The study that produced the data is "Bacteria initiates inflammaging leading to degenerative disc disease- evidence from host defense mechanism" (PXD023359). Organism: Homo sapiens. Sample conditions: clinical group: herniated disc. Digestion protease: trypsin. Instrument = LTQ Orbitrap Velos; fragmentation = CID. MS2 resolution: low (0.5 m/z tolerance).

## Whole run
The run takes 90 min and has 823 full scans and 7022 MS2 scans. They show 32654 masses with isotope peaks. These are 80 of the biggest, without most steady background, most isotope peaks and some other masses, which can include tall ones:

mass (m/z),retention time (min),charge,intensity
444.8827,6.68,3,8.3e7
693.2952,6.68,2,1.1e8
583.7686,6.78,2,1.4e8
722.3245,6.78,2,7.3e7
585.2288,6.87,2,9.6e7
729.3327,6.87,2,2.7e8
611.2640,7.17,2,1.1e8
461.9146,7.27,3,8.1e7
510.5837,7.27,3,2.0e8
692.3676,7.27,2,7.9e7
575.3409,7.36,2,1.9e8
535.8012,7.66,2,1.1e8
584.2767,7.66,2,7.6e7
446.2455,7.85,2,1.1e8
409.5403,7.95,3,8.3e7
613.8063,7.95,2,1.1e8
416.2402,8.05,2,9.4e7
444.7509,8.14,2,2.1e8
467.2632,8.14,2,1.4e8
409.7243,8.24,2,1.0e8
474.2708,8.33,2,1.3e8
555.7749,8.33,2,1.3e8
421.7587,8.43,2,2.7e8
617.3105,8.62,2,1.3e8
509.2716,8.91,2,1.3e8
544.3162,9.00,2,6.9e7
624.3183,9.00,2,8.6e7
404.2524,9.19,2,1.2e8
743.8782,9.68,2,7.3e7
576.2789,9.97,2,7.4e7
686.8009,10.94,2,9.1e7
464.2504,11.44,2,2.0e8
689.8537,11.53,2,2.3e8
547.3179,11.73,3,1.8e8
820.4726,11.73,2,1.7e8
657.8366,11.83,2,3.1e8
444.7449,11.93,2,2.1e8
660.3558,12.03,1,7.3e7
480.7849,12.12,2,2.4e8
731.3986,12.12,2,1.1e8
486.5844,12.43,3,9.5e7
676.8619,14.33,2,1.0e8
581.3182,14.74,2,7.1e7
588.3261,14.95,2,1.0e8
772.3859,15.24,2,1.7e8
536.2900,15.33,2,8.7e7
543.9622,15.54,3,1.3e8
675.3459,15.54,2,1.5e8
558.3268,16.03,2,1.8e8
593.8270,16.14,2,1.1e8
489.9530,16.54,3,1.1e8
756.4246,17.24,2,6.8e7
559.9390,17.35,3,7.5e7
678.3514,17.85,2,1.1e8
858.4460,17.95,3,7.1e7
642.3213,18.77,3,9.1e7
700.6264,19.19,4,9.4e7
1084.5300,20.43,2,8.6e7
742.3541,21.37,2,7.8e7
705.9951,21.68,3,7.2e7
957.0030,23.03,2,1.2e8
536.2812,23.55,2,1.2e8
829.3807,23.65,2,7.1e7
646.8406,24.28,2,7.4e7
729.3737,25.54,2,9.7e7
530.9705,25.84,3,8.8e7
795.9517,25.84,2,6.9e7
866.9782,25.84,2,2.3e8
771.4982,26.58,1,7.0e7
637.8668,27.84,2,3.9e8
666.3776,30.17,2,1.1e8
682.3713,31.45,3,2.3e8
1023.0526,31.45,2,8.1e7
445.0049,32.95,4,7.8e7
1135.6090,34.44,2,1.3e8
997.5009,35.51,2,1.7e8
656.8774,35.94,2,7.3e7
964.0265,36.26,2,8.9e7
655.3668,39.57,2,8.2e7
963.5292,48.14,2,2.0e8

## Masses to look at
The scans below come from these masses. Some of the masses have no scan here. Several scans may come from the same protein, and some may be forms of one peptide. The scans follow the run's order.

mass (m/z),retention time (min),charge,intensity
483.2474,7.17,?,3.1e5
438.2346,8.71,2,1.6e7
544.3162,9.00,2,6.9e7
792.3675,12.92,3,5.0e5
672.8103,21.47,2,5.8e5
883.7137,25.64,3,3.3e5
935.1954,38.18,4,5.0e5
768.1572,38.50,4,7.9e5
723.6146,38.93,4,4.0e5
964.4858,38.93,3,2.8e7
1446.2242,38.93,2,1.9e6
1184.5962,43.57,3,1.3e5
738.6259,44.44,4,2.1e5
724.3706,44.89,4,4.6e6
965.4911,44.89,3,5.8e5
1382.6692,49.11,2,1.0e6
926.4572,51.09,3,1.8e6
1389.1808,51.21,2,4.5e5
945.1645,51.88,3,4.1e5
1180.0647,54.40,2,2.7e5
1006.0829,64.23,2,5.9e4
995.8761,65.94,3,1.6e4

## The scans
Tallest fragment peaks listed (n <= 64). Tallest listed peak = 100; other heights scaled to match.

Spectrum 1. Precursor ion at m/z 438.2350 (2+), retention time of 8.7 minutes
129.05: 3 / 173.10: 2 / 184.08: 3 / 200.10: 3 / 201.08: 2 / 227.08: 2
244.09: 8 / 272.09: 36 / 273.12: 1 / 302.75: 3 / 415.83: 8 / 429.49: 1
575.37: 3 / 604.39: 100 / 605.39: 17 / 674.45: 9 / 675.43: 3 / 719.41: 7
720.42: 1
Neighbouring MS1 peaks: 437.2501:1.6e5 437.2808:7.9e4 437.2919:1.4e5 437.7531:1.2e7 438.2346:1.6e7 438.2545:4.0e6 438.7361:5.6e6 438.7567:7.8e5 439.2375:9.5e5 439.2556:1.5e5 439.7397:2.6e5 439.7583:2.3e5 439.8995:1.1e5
Candidate peptides:
* (+57.02)-VDPVNFK 40%
Assigned peaks: 604.39: y5; 272.09: b2; 605.39: y5 iso1; 244.09: a2; 719.41: y6; 302.75: y5++; 720.42: y6 iso1

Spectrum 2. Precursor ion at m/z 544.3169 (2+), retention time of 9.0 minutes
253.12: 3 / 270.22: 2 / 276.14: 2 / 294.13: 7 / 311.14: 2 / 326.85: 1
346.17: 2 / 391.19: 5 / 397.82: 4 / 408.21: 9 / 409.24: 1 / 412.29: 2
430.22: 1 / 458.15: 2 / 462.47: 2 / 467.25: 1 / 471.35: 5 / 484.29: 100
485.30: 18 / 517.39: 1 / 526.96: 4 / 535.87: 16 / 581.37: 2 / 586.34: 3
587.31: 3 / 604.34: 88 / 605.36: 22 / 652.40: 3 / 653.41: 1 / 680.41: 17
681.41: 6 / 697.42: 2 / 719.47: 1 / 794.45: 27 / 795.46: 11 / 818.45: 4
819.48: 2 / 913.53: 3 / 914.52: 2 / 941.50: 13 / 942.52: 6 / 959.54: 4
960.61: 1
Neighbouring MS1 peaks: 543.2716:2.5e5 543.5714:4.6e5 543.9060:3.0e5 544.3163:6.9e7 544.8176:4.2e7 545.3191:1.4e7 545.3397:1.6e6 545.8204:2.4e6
Candidate peptides:
* LRVDPVNFK 99%
Assigned peaks: 484.29: b4; 604.34: y5; 794.45: b7; 605.36: y5 iso1; 485.30: b4 iso1; 680.41: b6; 941.50: b8; 795.46: b7 iso1; 408.21: y3; 294.13: y2; 942.52: b8 iso1; 681.41: b6 iso1; 471.35: b8++; 391.19: y3-NH3; 818.45: y7; 397.82: b7++; 913.53: a8; 587.31: y5-NH3; 652.40: a6; 253.12: b2-NH3; 586.34: y5-H2O; 581.37: b5; 819.48: y7 iso1; 409.24: y3 iso1

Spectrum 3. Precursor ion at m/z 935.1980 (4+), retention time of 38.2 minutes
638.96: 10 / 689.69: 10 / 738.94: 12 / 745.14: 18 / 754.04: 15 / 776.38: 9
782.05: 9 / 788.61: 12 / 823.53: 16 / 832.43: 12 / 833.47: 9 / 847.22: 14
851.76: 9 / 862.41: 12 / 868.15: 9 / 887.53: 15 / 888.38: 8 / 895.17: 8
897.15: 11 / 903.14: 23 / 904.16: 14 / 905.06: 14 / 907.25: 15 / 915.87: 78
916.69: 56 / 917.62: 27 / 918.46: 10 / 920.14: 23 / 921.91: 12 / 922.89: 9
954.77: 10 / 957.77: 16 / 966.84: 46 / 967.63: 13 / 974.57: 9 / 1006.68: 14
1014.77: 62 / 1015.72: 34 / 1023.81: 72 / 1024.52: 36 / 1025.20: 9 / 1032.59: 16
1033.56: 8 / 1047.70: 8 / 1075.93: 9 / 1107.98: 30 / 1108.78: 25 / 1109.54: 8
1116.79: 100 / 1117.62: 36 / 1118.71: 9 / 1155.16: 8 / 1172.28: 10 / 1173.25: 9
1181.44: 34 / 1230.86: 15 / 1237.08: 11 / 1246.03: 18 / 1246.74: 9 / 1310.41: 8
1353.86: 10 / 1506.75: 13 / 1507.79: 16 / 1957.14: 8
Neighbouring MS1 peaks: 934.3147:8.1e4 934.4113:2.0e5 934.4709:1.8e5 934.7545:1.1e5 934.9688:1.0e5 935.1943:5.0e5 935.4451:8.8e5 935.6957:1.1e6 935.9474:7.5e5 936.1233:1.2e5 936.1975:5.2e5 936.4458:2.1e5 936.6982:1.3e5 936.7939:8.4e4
Candidate peptides:
* YFAHSILTVSEEEWNTGETYTC(+71.04)VVAHEALPNR 35%
Assigned peaks: 1116.79: y19++; 915.87: y16++; 1023.81: y18++; 966.84: y17++; 1181.44: y20++; 1246.03: y21++; 1032.59: b9; 754.04: b13++; 887.53: y15++; 1006.68: y9; 847.22: b14++; 1506.75: b13; 832.43: b7; 1353.86: y23++; 954.77: b16++; 689.69: b12++; 1172.28: y20-H2O++; 1047.70: b18++; 1033.56: b9 iso1; 1310.41: y22++

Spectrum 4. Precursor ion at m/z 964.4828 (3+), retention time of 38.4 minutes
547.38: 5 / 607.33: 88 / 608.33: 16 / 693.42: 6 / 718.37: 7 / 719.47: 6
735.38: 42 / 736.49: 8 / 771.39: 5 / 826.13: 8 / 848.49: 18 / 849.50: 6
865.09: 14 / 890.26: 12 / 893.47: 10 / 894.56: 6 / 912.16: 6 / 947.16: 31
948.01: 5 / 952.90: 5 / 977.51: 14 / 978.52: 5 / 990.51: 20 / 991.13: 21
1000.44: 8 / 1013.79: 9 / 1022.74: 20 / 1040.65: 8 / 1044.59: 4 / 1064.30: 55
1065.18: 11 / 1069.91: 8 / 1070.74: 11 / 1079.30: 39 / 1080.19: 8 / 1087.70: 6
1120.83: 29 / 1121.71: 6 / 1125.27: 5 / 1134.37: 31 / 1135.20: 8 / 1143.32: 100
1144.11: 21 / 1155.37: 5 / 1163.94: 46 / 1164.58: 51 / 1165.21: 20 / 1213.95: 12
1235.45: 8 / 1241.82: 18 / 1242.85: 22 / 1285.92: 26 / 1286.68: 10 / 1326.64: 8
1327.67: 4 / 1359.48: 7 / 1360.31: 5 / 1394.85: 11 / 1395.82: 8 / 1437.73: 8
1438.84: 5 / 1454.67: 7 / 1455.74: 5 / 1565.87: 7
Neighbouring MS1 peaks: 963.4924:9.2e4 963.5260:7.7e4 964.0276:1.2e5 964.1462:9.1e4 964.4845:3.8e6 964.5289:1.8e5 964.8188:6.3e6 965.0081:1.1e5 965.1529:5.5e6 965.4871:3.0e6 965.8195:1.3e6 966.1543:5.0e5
Candidate peptides:
* KASYSGVSLFSNPVQYWEIQPSTFR 99%
Assigned peaks: 1143.32: b20++; 607.33: y5; 735.38: y6; 1079.30: b19++; 1134.37: b20-H2O++; 1285.92: b23++; 991.13: y16-H2O++; 1022.74: b18++; 848.49: y7; 608.33: y5 iso1; 977.51: y8; 865.09: b16++; 893.47: b9; 1013.79: b18-H2O++; 736.49: y6 iso1; 826.13: y13++; 1326.64: y10; 1040.65: b10; 718.37: y6-NH3; 1565.87: b15; 1359.48: b24++; 1454.67: y11; 894.56: b9 iso1; 693.42: b7; 849.50: y7 iso1; 978.52: y8 iso1; 1455.74: y11 iso1; 1327.67: y10 iso1

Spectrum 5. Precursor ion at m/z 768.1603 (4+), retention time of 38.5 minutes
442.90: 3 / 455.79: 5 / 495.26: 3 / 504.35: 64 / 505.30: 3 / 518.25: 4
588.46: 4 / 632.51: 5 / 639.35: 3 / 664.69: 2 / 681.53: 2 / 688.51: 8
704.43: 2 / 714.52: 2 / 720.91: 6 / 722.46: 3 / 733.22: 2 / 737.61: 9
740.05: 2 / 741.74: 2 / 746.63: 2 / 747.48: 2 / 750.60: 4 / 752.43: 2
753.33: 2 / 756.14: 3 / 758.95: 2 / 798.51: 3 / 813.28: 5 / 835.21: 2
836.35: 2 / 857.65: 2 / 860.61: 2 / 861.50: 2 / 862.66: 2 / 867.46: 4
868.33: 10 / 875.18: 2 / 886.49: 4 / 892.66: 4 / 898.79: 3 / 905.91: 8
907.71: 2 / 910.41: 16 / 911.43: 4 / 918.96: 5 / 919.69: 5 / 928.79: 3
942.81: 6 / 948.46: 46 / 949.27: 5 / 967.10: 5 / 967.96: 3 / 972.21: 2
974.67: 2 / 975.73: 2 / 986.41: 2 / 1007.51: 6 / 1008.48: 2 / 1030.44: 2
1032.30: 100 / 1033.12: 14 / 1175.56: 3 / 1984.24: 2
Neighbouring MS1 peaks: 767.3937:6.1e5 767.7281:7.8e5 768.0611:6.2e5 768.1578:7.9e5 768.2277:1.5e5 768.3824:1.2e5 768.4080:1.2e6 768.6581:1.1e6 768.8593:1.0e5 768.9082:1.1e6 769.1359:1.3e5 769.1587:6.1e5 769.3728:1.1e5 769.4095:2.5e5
Candidate peptides:
* LLQLPLGFLYVHHTYVPAPPC(+71.04)TDFTR 40%
Assigned peaks: 1032.30: b18++; 504.35: y8++; 948.46: b16++ or y24+++; 910.41: y7; 868.33: y22+++; 688.51: b18+++; 905.91: y23+++; 1007.51: y8; 813.28: y6; 455.79: y7++; 588.46: y10++; 911.43: y7 iso1; 1175.56: y10; 639.35: y5; 986.41: y25+++; 1008.48: y8 iso1

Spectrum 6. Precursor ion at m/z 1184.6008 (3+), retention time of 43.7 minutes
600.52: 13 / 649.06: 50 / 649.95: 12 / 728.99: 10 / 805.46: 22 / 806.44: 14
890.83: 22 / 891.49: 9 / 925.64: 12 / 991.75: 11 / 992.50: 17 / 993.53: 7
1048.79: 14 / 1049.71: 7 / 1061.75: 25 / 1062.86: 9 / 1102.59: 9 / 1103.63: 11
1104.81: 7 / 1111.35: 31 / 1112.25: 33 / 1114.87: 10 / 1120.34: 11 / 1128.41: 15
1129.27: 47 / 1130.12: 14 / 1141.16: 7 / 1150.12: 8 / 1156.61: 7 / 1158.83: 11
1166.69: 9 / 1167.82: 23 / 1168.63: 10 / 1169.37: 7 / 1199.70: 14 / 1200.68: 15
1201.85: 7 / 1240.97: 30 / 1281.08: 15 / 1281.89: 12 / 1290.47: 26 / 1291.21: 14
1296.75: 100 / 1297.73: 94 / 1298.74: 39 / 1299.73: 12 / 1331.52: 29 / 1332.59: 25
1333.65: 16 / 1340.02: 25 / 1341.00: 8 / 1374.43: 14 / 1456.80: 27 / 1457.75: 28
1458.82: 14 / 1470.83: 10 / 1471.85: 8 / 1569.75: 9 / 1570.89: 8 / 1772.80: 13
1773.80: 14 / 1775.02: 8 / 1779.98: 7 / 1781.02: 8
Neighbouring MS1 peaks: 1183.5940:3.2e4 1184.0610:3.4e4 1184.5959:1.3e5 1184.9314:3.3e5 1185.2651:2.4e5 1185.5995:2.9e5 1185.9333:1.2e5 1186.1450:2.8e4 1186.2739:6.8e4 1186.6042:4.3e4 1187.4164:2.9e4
Candidate peptides: not identified

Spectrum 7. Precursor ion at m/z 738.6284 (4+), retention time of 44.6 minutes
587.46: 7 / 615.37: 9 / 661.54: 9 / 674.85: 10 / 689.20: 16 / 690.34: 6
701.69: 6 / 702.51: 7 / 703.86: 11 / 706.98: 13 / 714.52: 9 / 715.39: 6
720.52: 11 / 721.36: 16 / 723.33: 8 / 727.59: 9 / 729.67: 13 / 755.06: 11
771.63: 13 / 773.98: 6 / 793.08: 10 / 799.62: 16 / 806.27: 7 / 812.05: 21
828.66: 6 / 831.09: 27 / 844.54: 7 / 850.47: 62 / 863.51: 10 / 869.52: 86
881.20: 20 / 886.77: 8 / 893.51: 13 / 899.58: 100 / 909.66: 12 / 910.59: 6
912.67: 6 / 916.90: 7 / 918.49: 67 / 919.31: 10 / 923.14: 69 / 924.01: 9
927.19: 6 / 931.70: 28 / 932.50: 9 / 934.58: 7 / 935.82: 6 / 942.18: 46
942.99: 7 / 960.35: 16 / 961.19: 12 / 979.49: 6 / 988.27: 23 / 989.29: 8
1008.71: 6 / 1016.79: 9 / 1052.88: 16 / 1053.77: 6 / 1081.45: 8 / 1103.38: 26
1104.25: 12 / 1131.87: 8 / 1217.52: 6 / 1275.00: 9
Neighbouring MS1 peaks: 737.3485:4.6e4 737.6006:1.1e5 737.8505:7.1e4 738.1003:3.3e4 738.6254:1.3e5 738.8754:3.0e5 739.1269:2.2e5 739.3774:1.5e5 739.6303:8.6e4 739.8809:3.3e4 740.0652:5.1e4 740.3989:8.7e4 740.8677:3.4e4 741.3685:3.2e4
Candidate peptides:
* (+57.02)-AGAFDDLTELTYLYLDHNKVTELPR 20%
* AGAFD(+57.02)DLTELTYLYLDHNKVTELPR 15%
* AGAFDD(+57.02)LTELTYLYLDHNKVTELPR 15%
* AGAFDDLTE(+57.02)LTYLYLDHNKVTELPR 10%
Too few site-determining ions to place the modification firmly.
Assigned peaks, assuming the first: 899.58: y22+++; 923.14: y23+++; 850.47: y21+++; 942.18: y24+++; 931.70: y15++; 1103.38: y18++; 988.27: y16++; 812.05: y20+++; 881.20: y14++; 1052.88: y17++; 799.62: y13++; 863.51: b15-H2O++; 1275.00: y21++ or b22-H2O++; 714.52: y6; 661.54: y11++; 615.37: y5

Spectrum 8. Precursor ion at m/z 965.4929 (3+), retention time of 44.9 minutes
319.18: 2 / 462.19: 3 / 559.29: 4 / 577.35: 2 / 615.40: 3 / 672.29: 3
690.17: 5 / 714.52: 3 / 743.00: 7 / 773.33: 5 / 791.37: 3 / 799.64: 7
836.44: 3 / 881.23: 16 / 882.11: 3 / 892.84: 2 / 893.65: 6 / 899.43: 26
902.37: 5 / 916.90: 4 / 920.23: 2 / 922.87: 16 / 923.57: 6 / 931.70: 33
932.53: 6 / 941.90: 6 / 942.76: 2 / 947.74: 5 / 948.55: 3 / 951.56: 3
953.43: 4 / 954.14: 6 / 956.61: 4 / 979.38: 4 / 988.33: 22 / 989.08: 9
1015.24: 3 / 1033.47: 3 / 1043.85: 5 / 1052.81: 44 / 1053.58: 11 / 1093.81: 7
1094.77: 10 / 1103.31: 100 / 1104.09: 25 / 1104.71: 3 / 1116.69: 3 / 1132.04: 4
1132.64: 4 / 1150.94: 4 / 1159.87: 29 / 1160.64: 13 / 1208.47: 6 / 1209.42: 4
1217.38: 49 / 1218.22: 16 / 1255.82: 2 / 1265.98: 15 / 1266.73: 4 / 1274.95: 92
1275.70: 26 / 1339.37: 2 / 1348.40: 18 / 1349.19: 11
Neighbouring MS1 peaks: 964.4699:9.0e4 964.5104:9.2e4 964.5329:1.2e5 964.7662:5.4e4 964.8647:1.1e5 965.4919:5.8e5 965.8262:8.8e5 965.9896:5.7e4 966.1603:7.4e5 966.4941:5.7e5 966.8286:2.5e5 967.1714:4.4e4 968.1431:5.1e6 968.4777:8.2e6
Candidate peptides:
* AGAFDDLTELTYLYLDHNKVTELPR 99%
Assigned peaks: 1103.31: y18++; 1274.95: y21++; 1217.38: y20++; 1052.81: y17++; 931.70: y15++; 1159.87: y19++; 899.43: y22+++; 988.33: y16++; 1348.40: y22++; 881.23: y14++; 1265.98: y21-H2O++ or y21-NH3++; 743.00: y12++; 799.64: y13++; 902.37: b9-H2O; 690.17: b7; 559.29: b6-H2O; 956.61: y8; 672.29: b7-H2O; 791.37: b8; 615.40: y5; 714.52: y6; 1033.47: b10; 462.19: b5; 1255.82: b22++; 577.35: b6

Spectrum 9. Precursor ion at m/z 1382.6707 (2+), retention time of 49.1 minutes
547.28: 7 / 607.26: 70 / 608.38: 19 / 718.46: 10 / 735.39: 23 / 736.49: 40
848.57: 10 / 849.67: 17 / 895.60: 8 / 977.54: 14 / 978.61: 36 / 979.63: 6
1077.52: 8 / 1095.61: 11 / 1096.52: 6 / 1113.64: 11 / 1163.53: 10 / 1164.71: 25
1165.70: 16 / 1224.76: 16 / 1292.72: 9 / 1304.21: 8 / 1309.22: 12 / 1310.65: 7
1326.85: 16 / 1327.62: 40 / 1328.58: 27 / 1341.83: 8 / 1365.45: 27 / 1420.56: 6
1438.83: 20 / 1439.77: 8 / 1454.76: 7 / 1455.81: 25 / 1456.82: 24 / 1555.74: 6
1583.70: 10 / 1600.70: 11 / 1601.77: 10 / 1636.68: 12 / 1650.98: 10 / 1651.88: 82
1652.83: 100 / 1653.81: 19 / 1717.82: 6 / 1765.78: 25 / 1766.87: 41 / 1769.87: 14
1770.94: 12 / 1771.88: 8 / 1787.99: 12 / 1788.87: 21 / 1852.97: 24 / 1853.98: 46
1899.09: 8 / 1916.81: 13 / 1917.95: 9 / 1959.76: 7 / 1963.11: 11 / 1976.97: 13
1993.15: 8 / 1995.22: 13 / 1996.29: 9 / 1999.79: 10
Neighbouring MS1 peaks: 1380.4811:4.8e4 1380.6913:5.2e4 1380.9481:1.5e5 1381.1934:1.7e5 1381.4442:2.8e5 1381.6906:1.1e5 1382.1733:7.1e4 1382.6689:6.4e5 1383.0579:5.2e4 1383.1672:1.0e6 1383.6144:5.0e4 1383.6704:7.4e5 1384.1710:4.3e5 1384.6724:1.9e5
Compared with scan 4, the neutral mass is about 127.10 Da lighter. Recurring here: that scan's y5, y6, y7, y8 and y10. Shifted by that mass: that scan's b15 to 1438.83 (b14 here).
Candidate peptides:
* ASYSGVSLFSNPVQ(+0.98)YWEIQPSTFR 75%
Assigned peaks: 1652.83: y13 iso1; 1651.88: y13; 607.26: y5; 1765.78: y14; 1455.81: y11; 1852.97: y15; 1456.82: y11 iso1; 735.39: y6; 1438.83: b14; 608.38: y5 iso1; 1326.85: y10; 1769.87: b16-H2O; 977.54: y8; 1916.81: b17; 1787.99: b16; 1095.61: b11-H2O; 1113.64: b11; 848.57: y7; 718.46: y6-NH3; 1163.53: y9; 1999.79: y16; 1583.70: b15-H2O; 1292.72: b13-NH3; 1917.95: b17 iso1; 1439.77: b14 iso1; 895.60: b9-NH3; 1899.09: b17-H2O; 547.28: b6-H2O; 1420.56: b14-H2O

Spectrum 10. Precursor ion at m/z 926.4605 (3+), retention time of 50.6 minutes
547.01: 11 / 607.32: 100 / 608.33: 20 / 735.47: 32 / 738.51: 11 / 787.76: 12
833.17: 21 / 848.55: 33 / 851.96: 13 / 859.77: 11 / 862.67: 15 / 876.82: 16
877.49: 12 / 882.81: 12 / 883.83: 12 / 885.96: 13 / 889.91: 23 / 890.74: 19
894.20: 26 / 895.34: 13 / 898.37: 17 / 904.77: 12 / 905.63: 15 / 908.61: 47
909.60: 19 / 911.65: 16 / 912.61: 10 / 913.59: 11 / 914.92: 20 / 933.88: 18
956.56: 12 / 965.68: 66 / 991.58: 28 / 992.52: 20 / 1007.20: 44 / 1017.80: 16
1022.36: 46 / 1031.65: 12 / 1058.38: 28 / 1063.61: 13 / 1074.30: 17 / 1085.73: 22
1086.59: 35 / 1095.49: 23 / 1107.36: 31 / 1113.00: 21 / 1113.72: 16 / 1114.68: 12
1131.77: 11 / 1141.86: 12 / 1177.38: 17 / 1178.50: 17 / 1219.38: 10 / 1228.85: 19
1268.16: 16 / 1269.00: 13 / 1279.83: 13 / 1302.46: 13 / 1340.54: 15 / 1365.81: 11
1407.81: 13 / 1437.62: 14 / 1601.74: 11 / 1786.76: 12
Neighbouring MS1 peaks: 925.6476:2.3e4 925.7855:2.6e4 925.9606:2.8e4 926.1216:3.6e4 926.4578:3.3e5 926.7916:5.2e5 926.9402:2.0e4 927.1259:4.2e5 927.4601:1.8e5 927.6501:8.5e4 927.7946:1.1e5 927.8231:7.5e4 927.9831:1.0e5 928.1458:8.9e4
Compared with scan 4, the neutral mass is about 114.07 Da lighter. The peaks in common include that scan's y5, y6 and y7. Moved by the same mass, divided by the ion's charge: scan 4's b18++ to 965.68 (b17++ here), b19++ to 1022.36 (b18++ here), b24++ to 1302.46 (b23++ here), y11 to 1340.54 (y10 here).
Candidate peptides:
* ASYSGVSLFSNPVQYWE(+14.02)IQPSTFR 90%
Assigned peaks: 607.32: y5; 965.68: b17++; 1022.36: b18++; 1007.20: y16++; 848.55: y7; 735.47: y6; 1107.36: y18++; 991.58: y8; 894.20: b16++; 1095.49: b11-H2O; 889.91: y14++; 833.17: y13++; 608.33: y5 iso1; 992.52: y8 iso1; 1228.85: y21++ or b22++; 933.88: y15++; 1113.72: b11; 1340.54: y10; 1437.62: b14; 1302.46: b23++; 1063.61: y17++; 1114.68: b11 iso1; 1786.76: b16; 956.56: b17-H2O++

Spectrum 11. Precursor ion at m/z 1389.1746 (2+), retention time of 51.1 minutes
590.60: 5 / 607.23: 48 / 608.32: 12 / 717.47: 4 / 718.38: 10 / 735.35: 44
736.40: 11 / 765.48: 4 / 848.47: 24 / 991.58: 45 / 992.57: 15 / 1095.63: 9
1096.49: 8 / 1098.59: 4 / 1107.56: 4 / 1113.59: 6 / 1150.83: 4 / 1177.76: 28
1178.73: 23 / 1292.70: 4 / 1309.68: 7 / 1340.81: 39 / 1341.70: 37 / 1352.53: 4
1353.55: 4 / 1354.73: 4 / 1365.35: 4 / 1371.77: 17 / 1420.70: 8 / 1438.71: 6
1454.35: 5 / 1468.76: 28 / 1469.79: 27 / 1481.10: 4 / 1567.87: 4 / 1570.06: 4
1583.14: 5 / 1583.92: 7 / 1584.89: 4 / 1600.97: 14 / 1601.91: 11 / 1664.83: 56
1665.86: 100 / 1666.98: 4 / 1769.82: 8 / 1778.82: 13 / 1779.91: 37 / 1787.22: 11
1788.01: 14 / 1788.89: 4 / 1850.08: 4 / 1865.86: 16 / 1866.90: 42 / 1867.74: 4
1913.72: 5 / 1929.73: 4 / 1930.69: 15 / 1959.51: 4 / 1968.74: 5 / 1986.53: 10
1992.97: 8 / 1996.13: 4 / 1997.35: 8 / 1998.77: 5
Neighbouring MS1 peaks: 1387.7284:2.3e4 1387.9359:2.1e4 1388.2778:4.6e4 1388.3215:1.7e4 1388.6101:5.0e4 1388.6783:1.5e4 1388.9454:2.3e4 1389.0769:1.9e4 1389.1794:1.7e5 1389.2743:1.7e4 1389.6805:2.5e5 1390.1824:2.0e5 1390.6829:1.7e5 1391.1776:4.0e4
The same neutral mass as scan 10, in a different charge state and at about the same time. Recurring here: that scan's b11, y5, y6, y7, y8 and y10.
Candidate peptides:
* ASYSGVSLFSNPVQYWE(+14.02)IQPSTFR 90%
Assigned peaks: 1664.83: y13; 607.23: y5; 991.58: y8; 735.35: y6; 1340.81: y10; 1341.70: y10 iso1; 1177.76: y9; 1468.76: y11; 1469.79: y11 iso1; 848.47: y7; 1178.73: y9 iso1; 1865.86: y15; 992.57: y8 iso1; 1600.97: b15; 1778.82: y14; 608.32: y5 iso1; 1601.91: b15 iso1; 736.40: y6 iso1; 718.38: y6-NH3; 1095.63: b11-H2O; 1769.82: b16-NH3; 1420.70: b14-NH3; 1309.68: b13; 1583.92: b15-NH3; 1113.59: b11; 1292.70: b13-NH3; 717.47: y6-H2O; 1567.87: y12; 1584.89: b15-NH3 iso1; 765.48: b8; 1929.73: b17; 1996.13: y16-NH3

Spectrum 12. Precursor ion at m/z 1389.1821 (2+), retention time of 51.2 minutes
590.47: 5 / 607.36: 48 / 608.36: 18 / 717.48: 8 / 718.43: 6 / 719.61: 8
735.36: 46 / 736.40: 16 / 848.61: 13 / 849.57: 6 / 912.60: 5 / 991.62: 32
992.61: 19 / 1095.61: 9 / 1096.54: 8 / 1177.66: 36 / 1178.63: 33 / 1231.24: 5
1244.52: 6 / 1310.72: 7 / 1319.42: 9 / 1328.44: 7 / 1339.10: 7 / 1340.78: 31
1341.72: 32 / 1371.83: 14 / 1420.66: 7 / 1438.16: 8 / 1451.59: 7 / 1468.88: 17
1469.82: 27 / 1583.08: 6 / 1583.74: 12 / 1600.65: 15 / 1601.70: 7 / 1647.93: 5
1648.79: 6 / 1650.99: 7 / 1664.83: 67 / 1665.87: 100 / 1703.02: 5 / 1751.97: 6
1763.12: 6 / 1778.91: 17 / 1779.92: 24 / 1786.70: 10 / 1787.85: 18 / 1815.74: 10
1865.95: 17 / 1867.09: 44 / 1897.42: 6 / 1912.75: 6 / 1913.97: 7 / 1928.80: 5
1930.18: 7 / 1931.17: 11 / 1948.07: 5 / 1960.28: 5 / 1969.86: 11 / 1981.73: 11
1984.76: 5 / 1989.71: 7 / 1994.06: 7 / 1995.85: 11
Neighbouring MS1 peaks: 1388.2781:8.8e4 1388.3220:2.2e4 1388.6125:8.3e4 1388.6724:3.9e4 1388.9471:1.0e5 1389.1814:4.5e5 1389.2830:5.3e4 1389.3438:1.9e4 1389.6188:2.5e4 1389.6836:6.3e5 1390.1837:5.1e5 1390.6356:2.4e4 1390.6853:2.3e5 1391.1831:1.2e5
Candidate peptides:
* ASYSGVSLFSNPVQYWE(+14.02)IQPSTFR 40%
Assigned peaks: 1664.83: y13; 607.36: y5; 735.36: y6; 1177.66: y9; 1178.63: y9 iso1; 991.62: y8; 1341.72: y10 iso1; 1340.78: y10; 992.61: y8 iso1; 608.36: y5 iso1; 1865.95: y15; 1778.91: y14; 1468.88: y11; 736.40: y6 iso1; 1600.65: b15; 848.61: y7; 1583.74: b15-NH3; 1786.70: b16; 1095.61: b11-H2O; 717.48: y6-H2O; 1451.59: y11-NH3; 1930.18: b17; 1420.66: b14-NH3; 1601.70: b15 iso1; 849.57: y7 iso1; 1648.79: y13-NH3 iso1; 912.60: b9; 590.47: y5-NH3; 1647.93: y13-NH3

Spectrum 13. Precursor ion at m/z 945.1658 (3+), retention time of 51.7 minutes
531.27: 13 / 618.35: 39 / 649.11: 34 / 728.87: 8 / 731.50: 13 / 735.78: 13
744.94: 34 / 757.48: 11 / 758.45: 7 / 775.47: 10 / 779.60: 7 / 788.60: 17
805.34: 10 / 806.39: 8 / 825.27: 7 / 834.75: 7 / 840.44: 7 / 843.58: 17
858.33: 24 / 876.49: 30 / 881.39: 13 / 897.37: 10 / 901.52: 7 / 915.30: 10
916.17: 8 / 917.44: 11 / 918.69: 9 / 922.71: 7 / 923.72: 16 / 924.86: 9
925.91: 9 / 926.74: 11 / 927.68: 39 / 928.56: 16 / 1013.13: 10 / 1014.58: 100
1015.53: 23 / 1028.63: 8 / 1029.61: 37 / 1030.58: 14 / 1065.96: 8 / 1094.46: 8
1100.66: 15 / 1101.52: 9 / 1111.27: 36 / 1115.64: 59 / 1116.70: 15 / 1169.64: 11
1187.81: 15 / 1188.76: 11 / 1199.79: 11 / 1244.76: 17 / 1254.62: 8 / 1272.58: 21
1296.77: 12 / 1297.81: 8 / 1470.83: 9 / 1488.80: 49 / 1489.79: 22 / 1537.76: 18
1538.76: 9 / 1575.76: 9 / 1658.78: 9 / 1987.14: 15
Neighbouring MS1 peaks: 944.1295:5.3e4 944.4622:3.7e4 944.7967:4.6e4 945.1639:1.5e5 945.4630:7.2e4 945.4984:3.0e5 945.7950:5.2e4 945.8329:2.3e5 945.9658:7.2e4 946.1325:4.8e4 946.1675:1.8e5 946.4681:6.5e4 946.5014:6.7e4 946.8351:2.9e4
Candidate peptides:
* WSPELPVC(+57.02)APIIC(+71.04)PPPSIPTFATLR 40%
Assigned peaks: 1111.27: y20++; 649.11: y12++; 1537.76: b13; 1187.81: b21++; 735.78: y13++; 1296.77: y12; 1199.79: y11; 915.30: b16++; 805.34: y7; 1013.13: y18++; 897.37: y16++; 1538.76: b13 iso1; 1470.83: y13; 1297.81: y12 iso1; 901.52: y8-NH3

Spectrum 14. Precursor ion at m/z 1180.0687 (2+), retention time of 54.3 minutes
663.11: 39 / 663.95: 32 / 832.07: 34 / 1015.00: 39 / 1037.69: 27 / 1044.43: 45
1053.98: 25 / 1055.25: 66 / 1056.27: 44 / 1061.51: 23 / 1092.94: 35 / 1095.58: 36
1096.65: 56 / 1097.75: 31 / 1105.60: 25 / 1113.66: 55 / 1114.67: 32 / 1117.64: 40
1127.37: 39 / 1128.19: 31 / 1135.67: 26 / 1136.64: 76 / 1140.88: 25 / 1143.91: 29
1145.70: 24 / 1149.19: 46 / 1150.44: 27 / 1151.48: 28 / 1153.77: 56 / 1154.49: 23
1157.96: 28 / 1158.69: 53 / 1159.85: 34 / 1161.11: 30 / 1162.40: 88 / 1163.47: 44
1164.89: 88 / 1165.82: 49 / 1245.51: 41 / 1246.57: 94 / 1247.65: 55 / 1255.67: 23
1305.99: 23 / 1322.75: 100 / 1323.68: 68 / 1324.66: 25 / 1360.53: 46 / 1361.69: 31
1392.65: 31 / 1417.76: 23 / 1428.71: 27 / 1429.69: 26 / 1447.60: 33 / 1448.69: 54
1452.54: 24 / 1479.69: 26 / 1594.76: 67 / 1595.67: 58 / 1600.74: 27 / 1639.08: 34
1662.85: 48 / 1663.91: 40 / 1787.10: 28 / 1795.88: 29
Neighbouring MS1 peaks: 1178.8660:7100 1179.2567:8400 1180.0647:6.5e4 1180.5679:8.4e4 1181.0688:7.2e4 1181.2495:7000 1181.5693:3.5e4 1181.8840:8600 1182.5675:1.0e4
Relative to scan 11, this peptide measures about 418.21 Da lighter. Shared peaks include that scan's b11 and b15. Moved by the same mass: that scan's y13 to 1246.57 (y10 here), y14 to 1360.53 (y11 here), y15 to 1447.60 (y12 here).
Candidate peptides:
* ASYSGVSLFSNPVQYWEIQPS 90%
Assigned peaks: 1246.57: y10; 1594.76: y13; 1595.67: y13 iso1; 1113.66: b11; 1247.65: y10 iso1; 1360.53: y11; 1447.60: y12; 1114.67: b11 iso1; 1361.69: y11 iso1; 1600.74: b15

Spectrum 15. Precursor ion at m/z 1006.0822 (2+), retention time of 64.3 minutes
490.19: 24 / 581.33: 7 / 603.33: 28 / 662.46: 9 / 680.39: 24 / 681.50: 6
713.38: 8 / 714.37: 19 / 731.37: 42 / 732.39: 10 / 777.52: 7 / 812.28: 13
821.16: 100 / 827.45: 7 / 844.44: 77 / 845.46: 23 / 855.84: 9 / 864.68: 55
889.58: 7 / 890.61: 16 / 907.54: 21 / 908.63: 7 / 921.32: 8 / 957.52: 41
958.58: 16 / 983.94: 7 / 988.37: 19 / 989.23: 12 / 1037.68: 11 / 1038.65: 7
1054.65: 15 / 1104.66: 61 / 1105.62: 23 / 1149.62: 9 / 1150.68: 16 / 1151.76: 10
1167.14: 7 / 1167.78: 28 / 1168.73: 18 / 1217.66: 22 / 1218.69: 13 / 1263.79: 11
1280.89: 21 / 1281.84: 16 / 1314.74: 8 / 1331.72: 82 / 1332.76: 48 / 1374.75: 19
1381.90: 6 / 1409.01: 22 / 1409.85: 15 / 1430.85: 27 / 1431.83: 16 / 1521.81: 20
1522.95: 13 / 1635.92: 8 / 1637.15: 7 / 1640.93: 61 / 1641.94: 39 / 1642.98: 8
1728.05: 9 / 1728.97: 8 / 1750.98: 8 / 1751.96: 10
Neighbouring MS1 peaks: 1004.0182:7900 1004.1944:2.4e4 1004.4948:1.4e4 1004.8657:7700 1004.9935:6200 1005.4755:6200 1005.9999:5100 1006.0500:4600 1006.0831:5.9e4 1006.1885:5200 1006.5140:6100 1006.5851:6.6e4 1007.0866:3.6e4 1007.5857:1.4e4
Candidate peptides:
* GLLSPLVNLFILQLNN(+0.98)NK 55%
* GLLSPLVNLFILQLN(+0.98)NNK 25%
* GLLSPLVNLFILQLNNN(+0.98)K 15%
Too few site-determining ions to place the modification firmly.
Assigned peaks, assuming the first: 821.16: y14++; 1331.72: y11; 844.44: y7; 1104.66: y9; 1640.93: y14; 864.68: y15++; 1332.76: y11 iso1; 731.37: y6; 957.52: y8; 1641.94: y14 iso1; 603.33: y5; 1167.78: b11; 1430.85: y12; 490.19: y4; 680.39: b7; 1105.62: y9 iso1; 845.46: y7 iso1; 1217.66: y10; 1280.89: b12; 907.54: b9; 1521.81: b14; 714.37: y6-NH3; 1168.73: b11 iso1; 1281.84: b12 iso1; 890.61: b9-NH3; 958.58: y8 iso1; 1431.83: y12 iso1; 1150.68: b11-NH3; 1054.65: b10; 1522.95: b14 iso1; 1218.69: y10 iso1; 1263.79: b12-NH3; 1037.68: b10-NH3; 1151.76: b11-NH3 iso1; 732.39: y6 iso1; 1751.96: b16 iso1; 662.46: b7-H2O; 1149.62: b11-H2O; 1728.05: y15; 1750.98: b16; 1635.92: b15; 713.38: y6-H2O; 921.32: y16++; 1314.74: y11-NH3; 1728.97: y15 iso1; 827.45: y7-NH3; 1038.65: b10-NH3 iso1; 777.52: b8-NH3; 581.33: b6; 889.58: b9-H2O; 908.63: b9 iso1; 681.50: b7 iso1

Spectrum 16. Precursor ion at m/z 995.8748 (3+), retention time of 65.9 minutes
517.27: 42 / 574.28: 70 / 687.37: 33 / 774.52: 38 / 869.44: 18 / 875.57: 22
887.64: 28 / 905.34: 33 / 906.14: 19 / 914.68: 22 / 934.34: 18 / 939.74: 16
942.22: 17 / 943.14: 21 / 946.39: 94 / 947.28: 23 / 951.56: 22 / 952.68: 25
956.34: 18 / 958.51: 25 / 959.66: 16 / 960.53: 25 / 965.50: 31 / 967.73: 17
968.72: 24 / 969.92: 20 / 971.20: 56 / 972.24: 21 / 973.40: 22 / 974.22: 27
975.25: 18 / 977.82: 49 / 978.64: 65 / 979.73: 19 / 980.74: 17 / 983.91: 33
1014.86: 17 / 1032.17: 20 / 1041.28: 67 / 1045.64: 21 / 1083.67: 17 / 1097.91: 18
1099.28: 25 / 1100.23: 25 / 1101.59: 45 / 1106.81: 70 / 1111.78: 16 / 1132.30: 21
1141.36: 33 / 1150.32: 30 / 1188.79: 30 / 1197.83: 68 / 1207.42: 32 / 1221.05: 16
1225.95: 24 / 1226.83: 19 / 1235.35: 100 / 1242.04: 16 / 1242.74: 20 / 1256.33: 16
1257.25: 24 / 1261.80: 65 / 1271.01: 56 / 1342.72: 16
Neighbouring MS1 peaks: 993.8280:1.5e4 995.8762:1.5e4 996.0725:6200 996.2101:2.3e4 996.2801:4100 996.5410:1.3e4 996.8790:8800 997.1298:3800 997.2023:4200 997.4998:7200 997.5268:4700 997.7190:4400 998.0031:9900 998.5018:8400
Candidate peptides:
* SSTSPTTNVLLSPLSVATALSALSLGAE(+14.02)QR 35%
Assigned peaks: 1235.35: b26++; 1106.81: b23++; 574.28: y5; 1197.83: b25-H2O++; 1041.28: b22-H2O++; 1261.80: b27-H2O++; 971.20: b20++; 1271.01: b27++; 1101.59: b11; 517.27: y4; 774.52: y7; 1141.36: b24-H2O++; 687.37: y6; 1150.32: b24++; 887.64: y8; 958.51: y9; 960.53: a10; 914.68: b19++; 943.14: y19++; 1045.64: y10; 1014.86: b21++; 959.66: y9 iso1; 1342.72: b28++

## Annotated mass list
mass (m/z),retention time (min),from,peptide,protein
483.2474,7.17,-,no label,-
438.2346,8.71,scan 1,(+57.02)-VDPVNFK (only a guess),"HBA1 (or a close relative), if the peptide is right"
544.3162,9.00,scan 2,LRVDPVNFK,HBA1 (or a close relative)
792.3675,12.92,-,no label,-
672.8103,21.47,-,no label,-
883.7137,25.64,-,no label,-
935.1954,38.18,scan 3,YFAHSILTVSEEEWNTGETYTC(+71.04)VVAHEALPNR (only a guess),"IGHM, if the peptide is right"
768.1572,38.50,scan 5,LLQLPLGFLYVHHTYVPAPPC(+71.04)TDFTR (only a guess),"PGLYRP2, if the peptide is right"
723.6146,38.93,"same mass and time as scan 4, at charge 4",KASYSGVSLFSNPVQYWEIQPSTFR,DCN
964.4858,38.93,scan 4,KASYSGVSLFSNPVQYWEIQPSTFR,DCN
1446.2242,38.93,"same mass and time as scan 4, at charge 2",KASYSGVSLFSNPVQYWEIQPSTFR,DCN
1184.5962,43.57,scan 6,no label,-
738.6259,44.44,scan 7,(+57.02)-AGAFDDLTELTYLYLDHNKVTELPR (only a guess),"CHAD, if the peptide is right"
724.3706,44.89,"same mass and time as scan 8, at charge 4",AGAFDDLTELTYLYLDHNKVTELPR,CHAD
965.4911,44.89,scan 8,AGAFDDLTELTYLYLDHNKVTELPR,CHAD
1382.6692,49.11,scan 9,ASYSGVSLFSNPVQ(+0.98)YWEIQPSTFR (uncertain),"DCN, if the peptide is right"
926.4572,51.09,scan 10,ASYSGVSLFSNPVQYWE(+14.02)IQPSTFR,DCN
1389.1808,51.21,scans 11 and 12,ASYSGVSLFSNPVQYWE(+14.02)IQPSTFR,DCN
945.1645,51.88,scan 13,WSPELPVC(+57.02)APIIC(+71.04)PPPSIPTFATLR (only a guess),"APOH, if the peptide is right"
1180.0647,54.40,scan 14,ASYSGVSLFSNPVQYWEIQPS,DCN
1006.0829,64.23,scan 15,GLLSPLVNLFILQLNN(+0.98)NK (site uncertain),CHAD
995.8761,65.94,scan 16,SSTSPTTNVLLSPLSVATALSALSLGAE(+14.02)QR (only a guess),"SERPINF1, if the peptide is right"

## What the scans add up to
- Scans 4, 10, 11 and 14: 3 peptides of Decorin (DCN, P07585). These scans cover residues 321-345 of its 359 residues. Scans 9 and 12 may belong here too.
- Scans 8 and 15: 2 peptides of Chondroadherin (CHAD, O15335). These scans cover residues 116-158 of its 359 residues. Scan 7 may belong here too.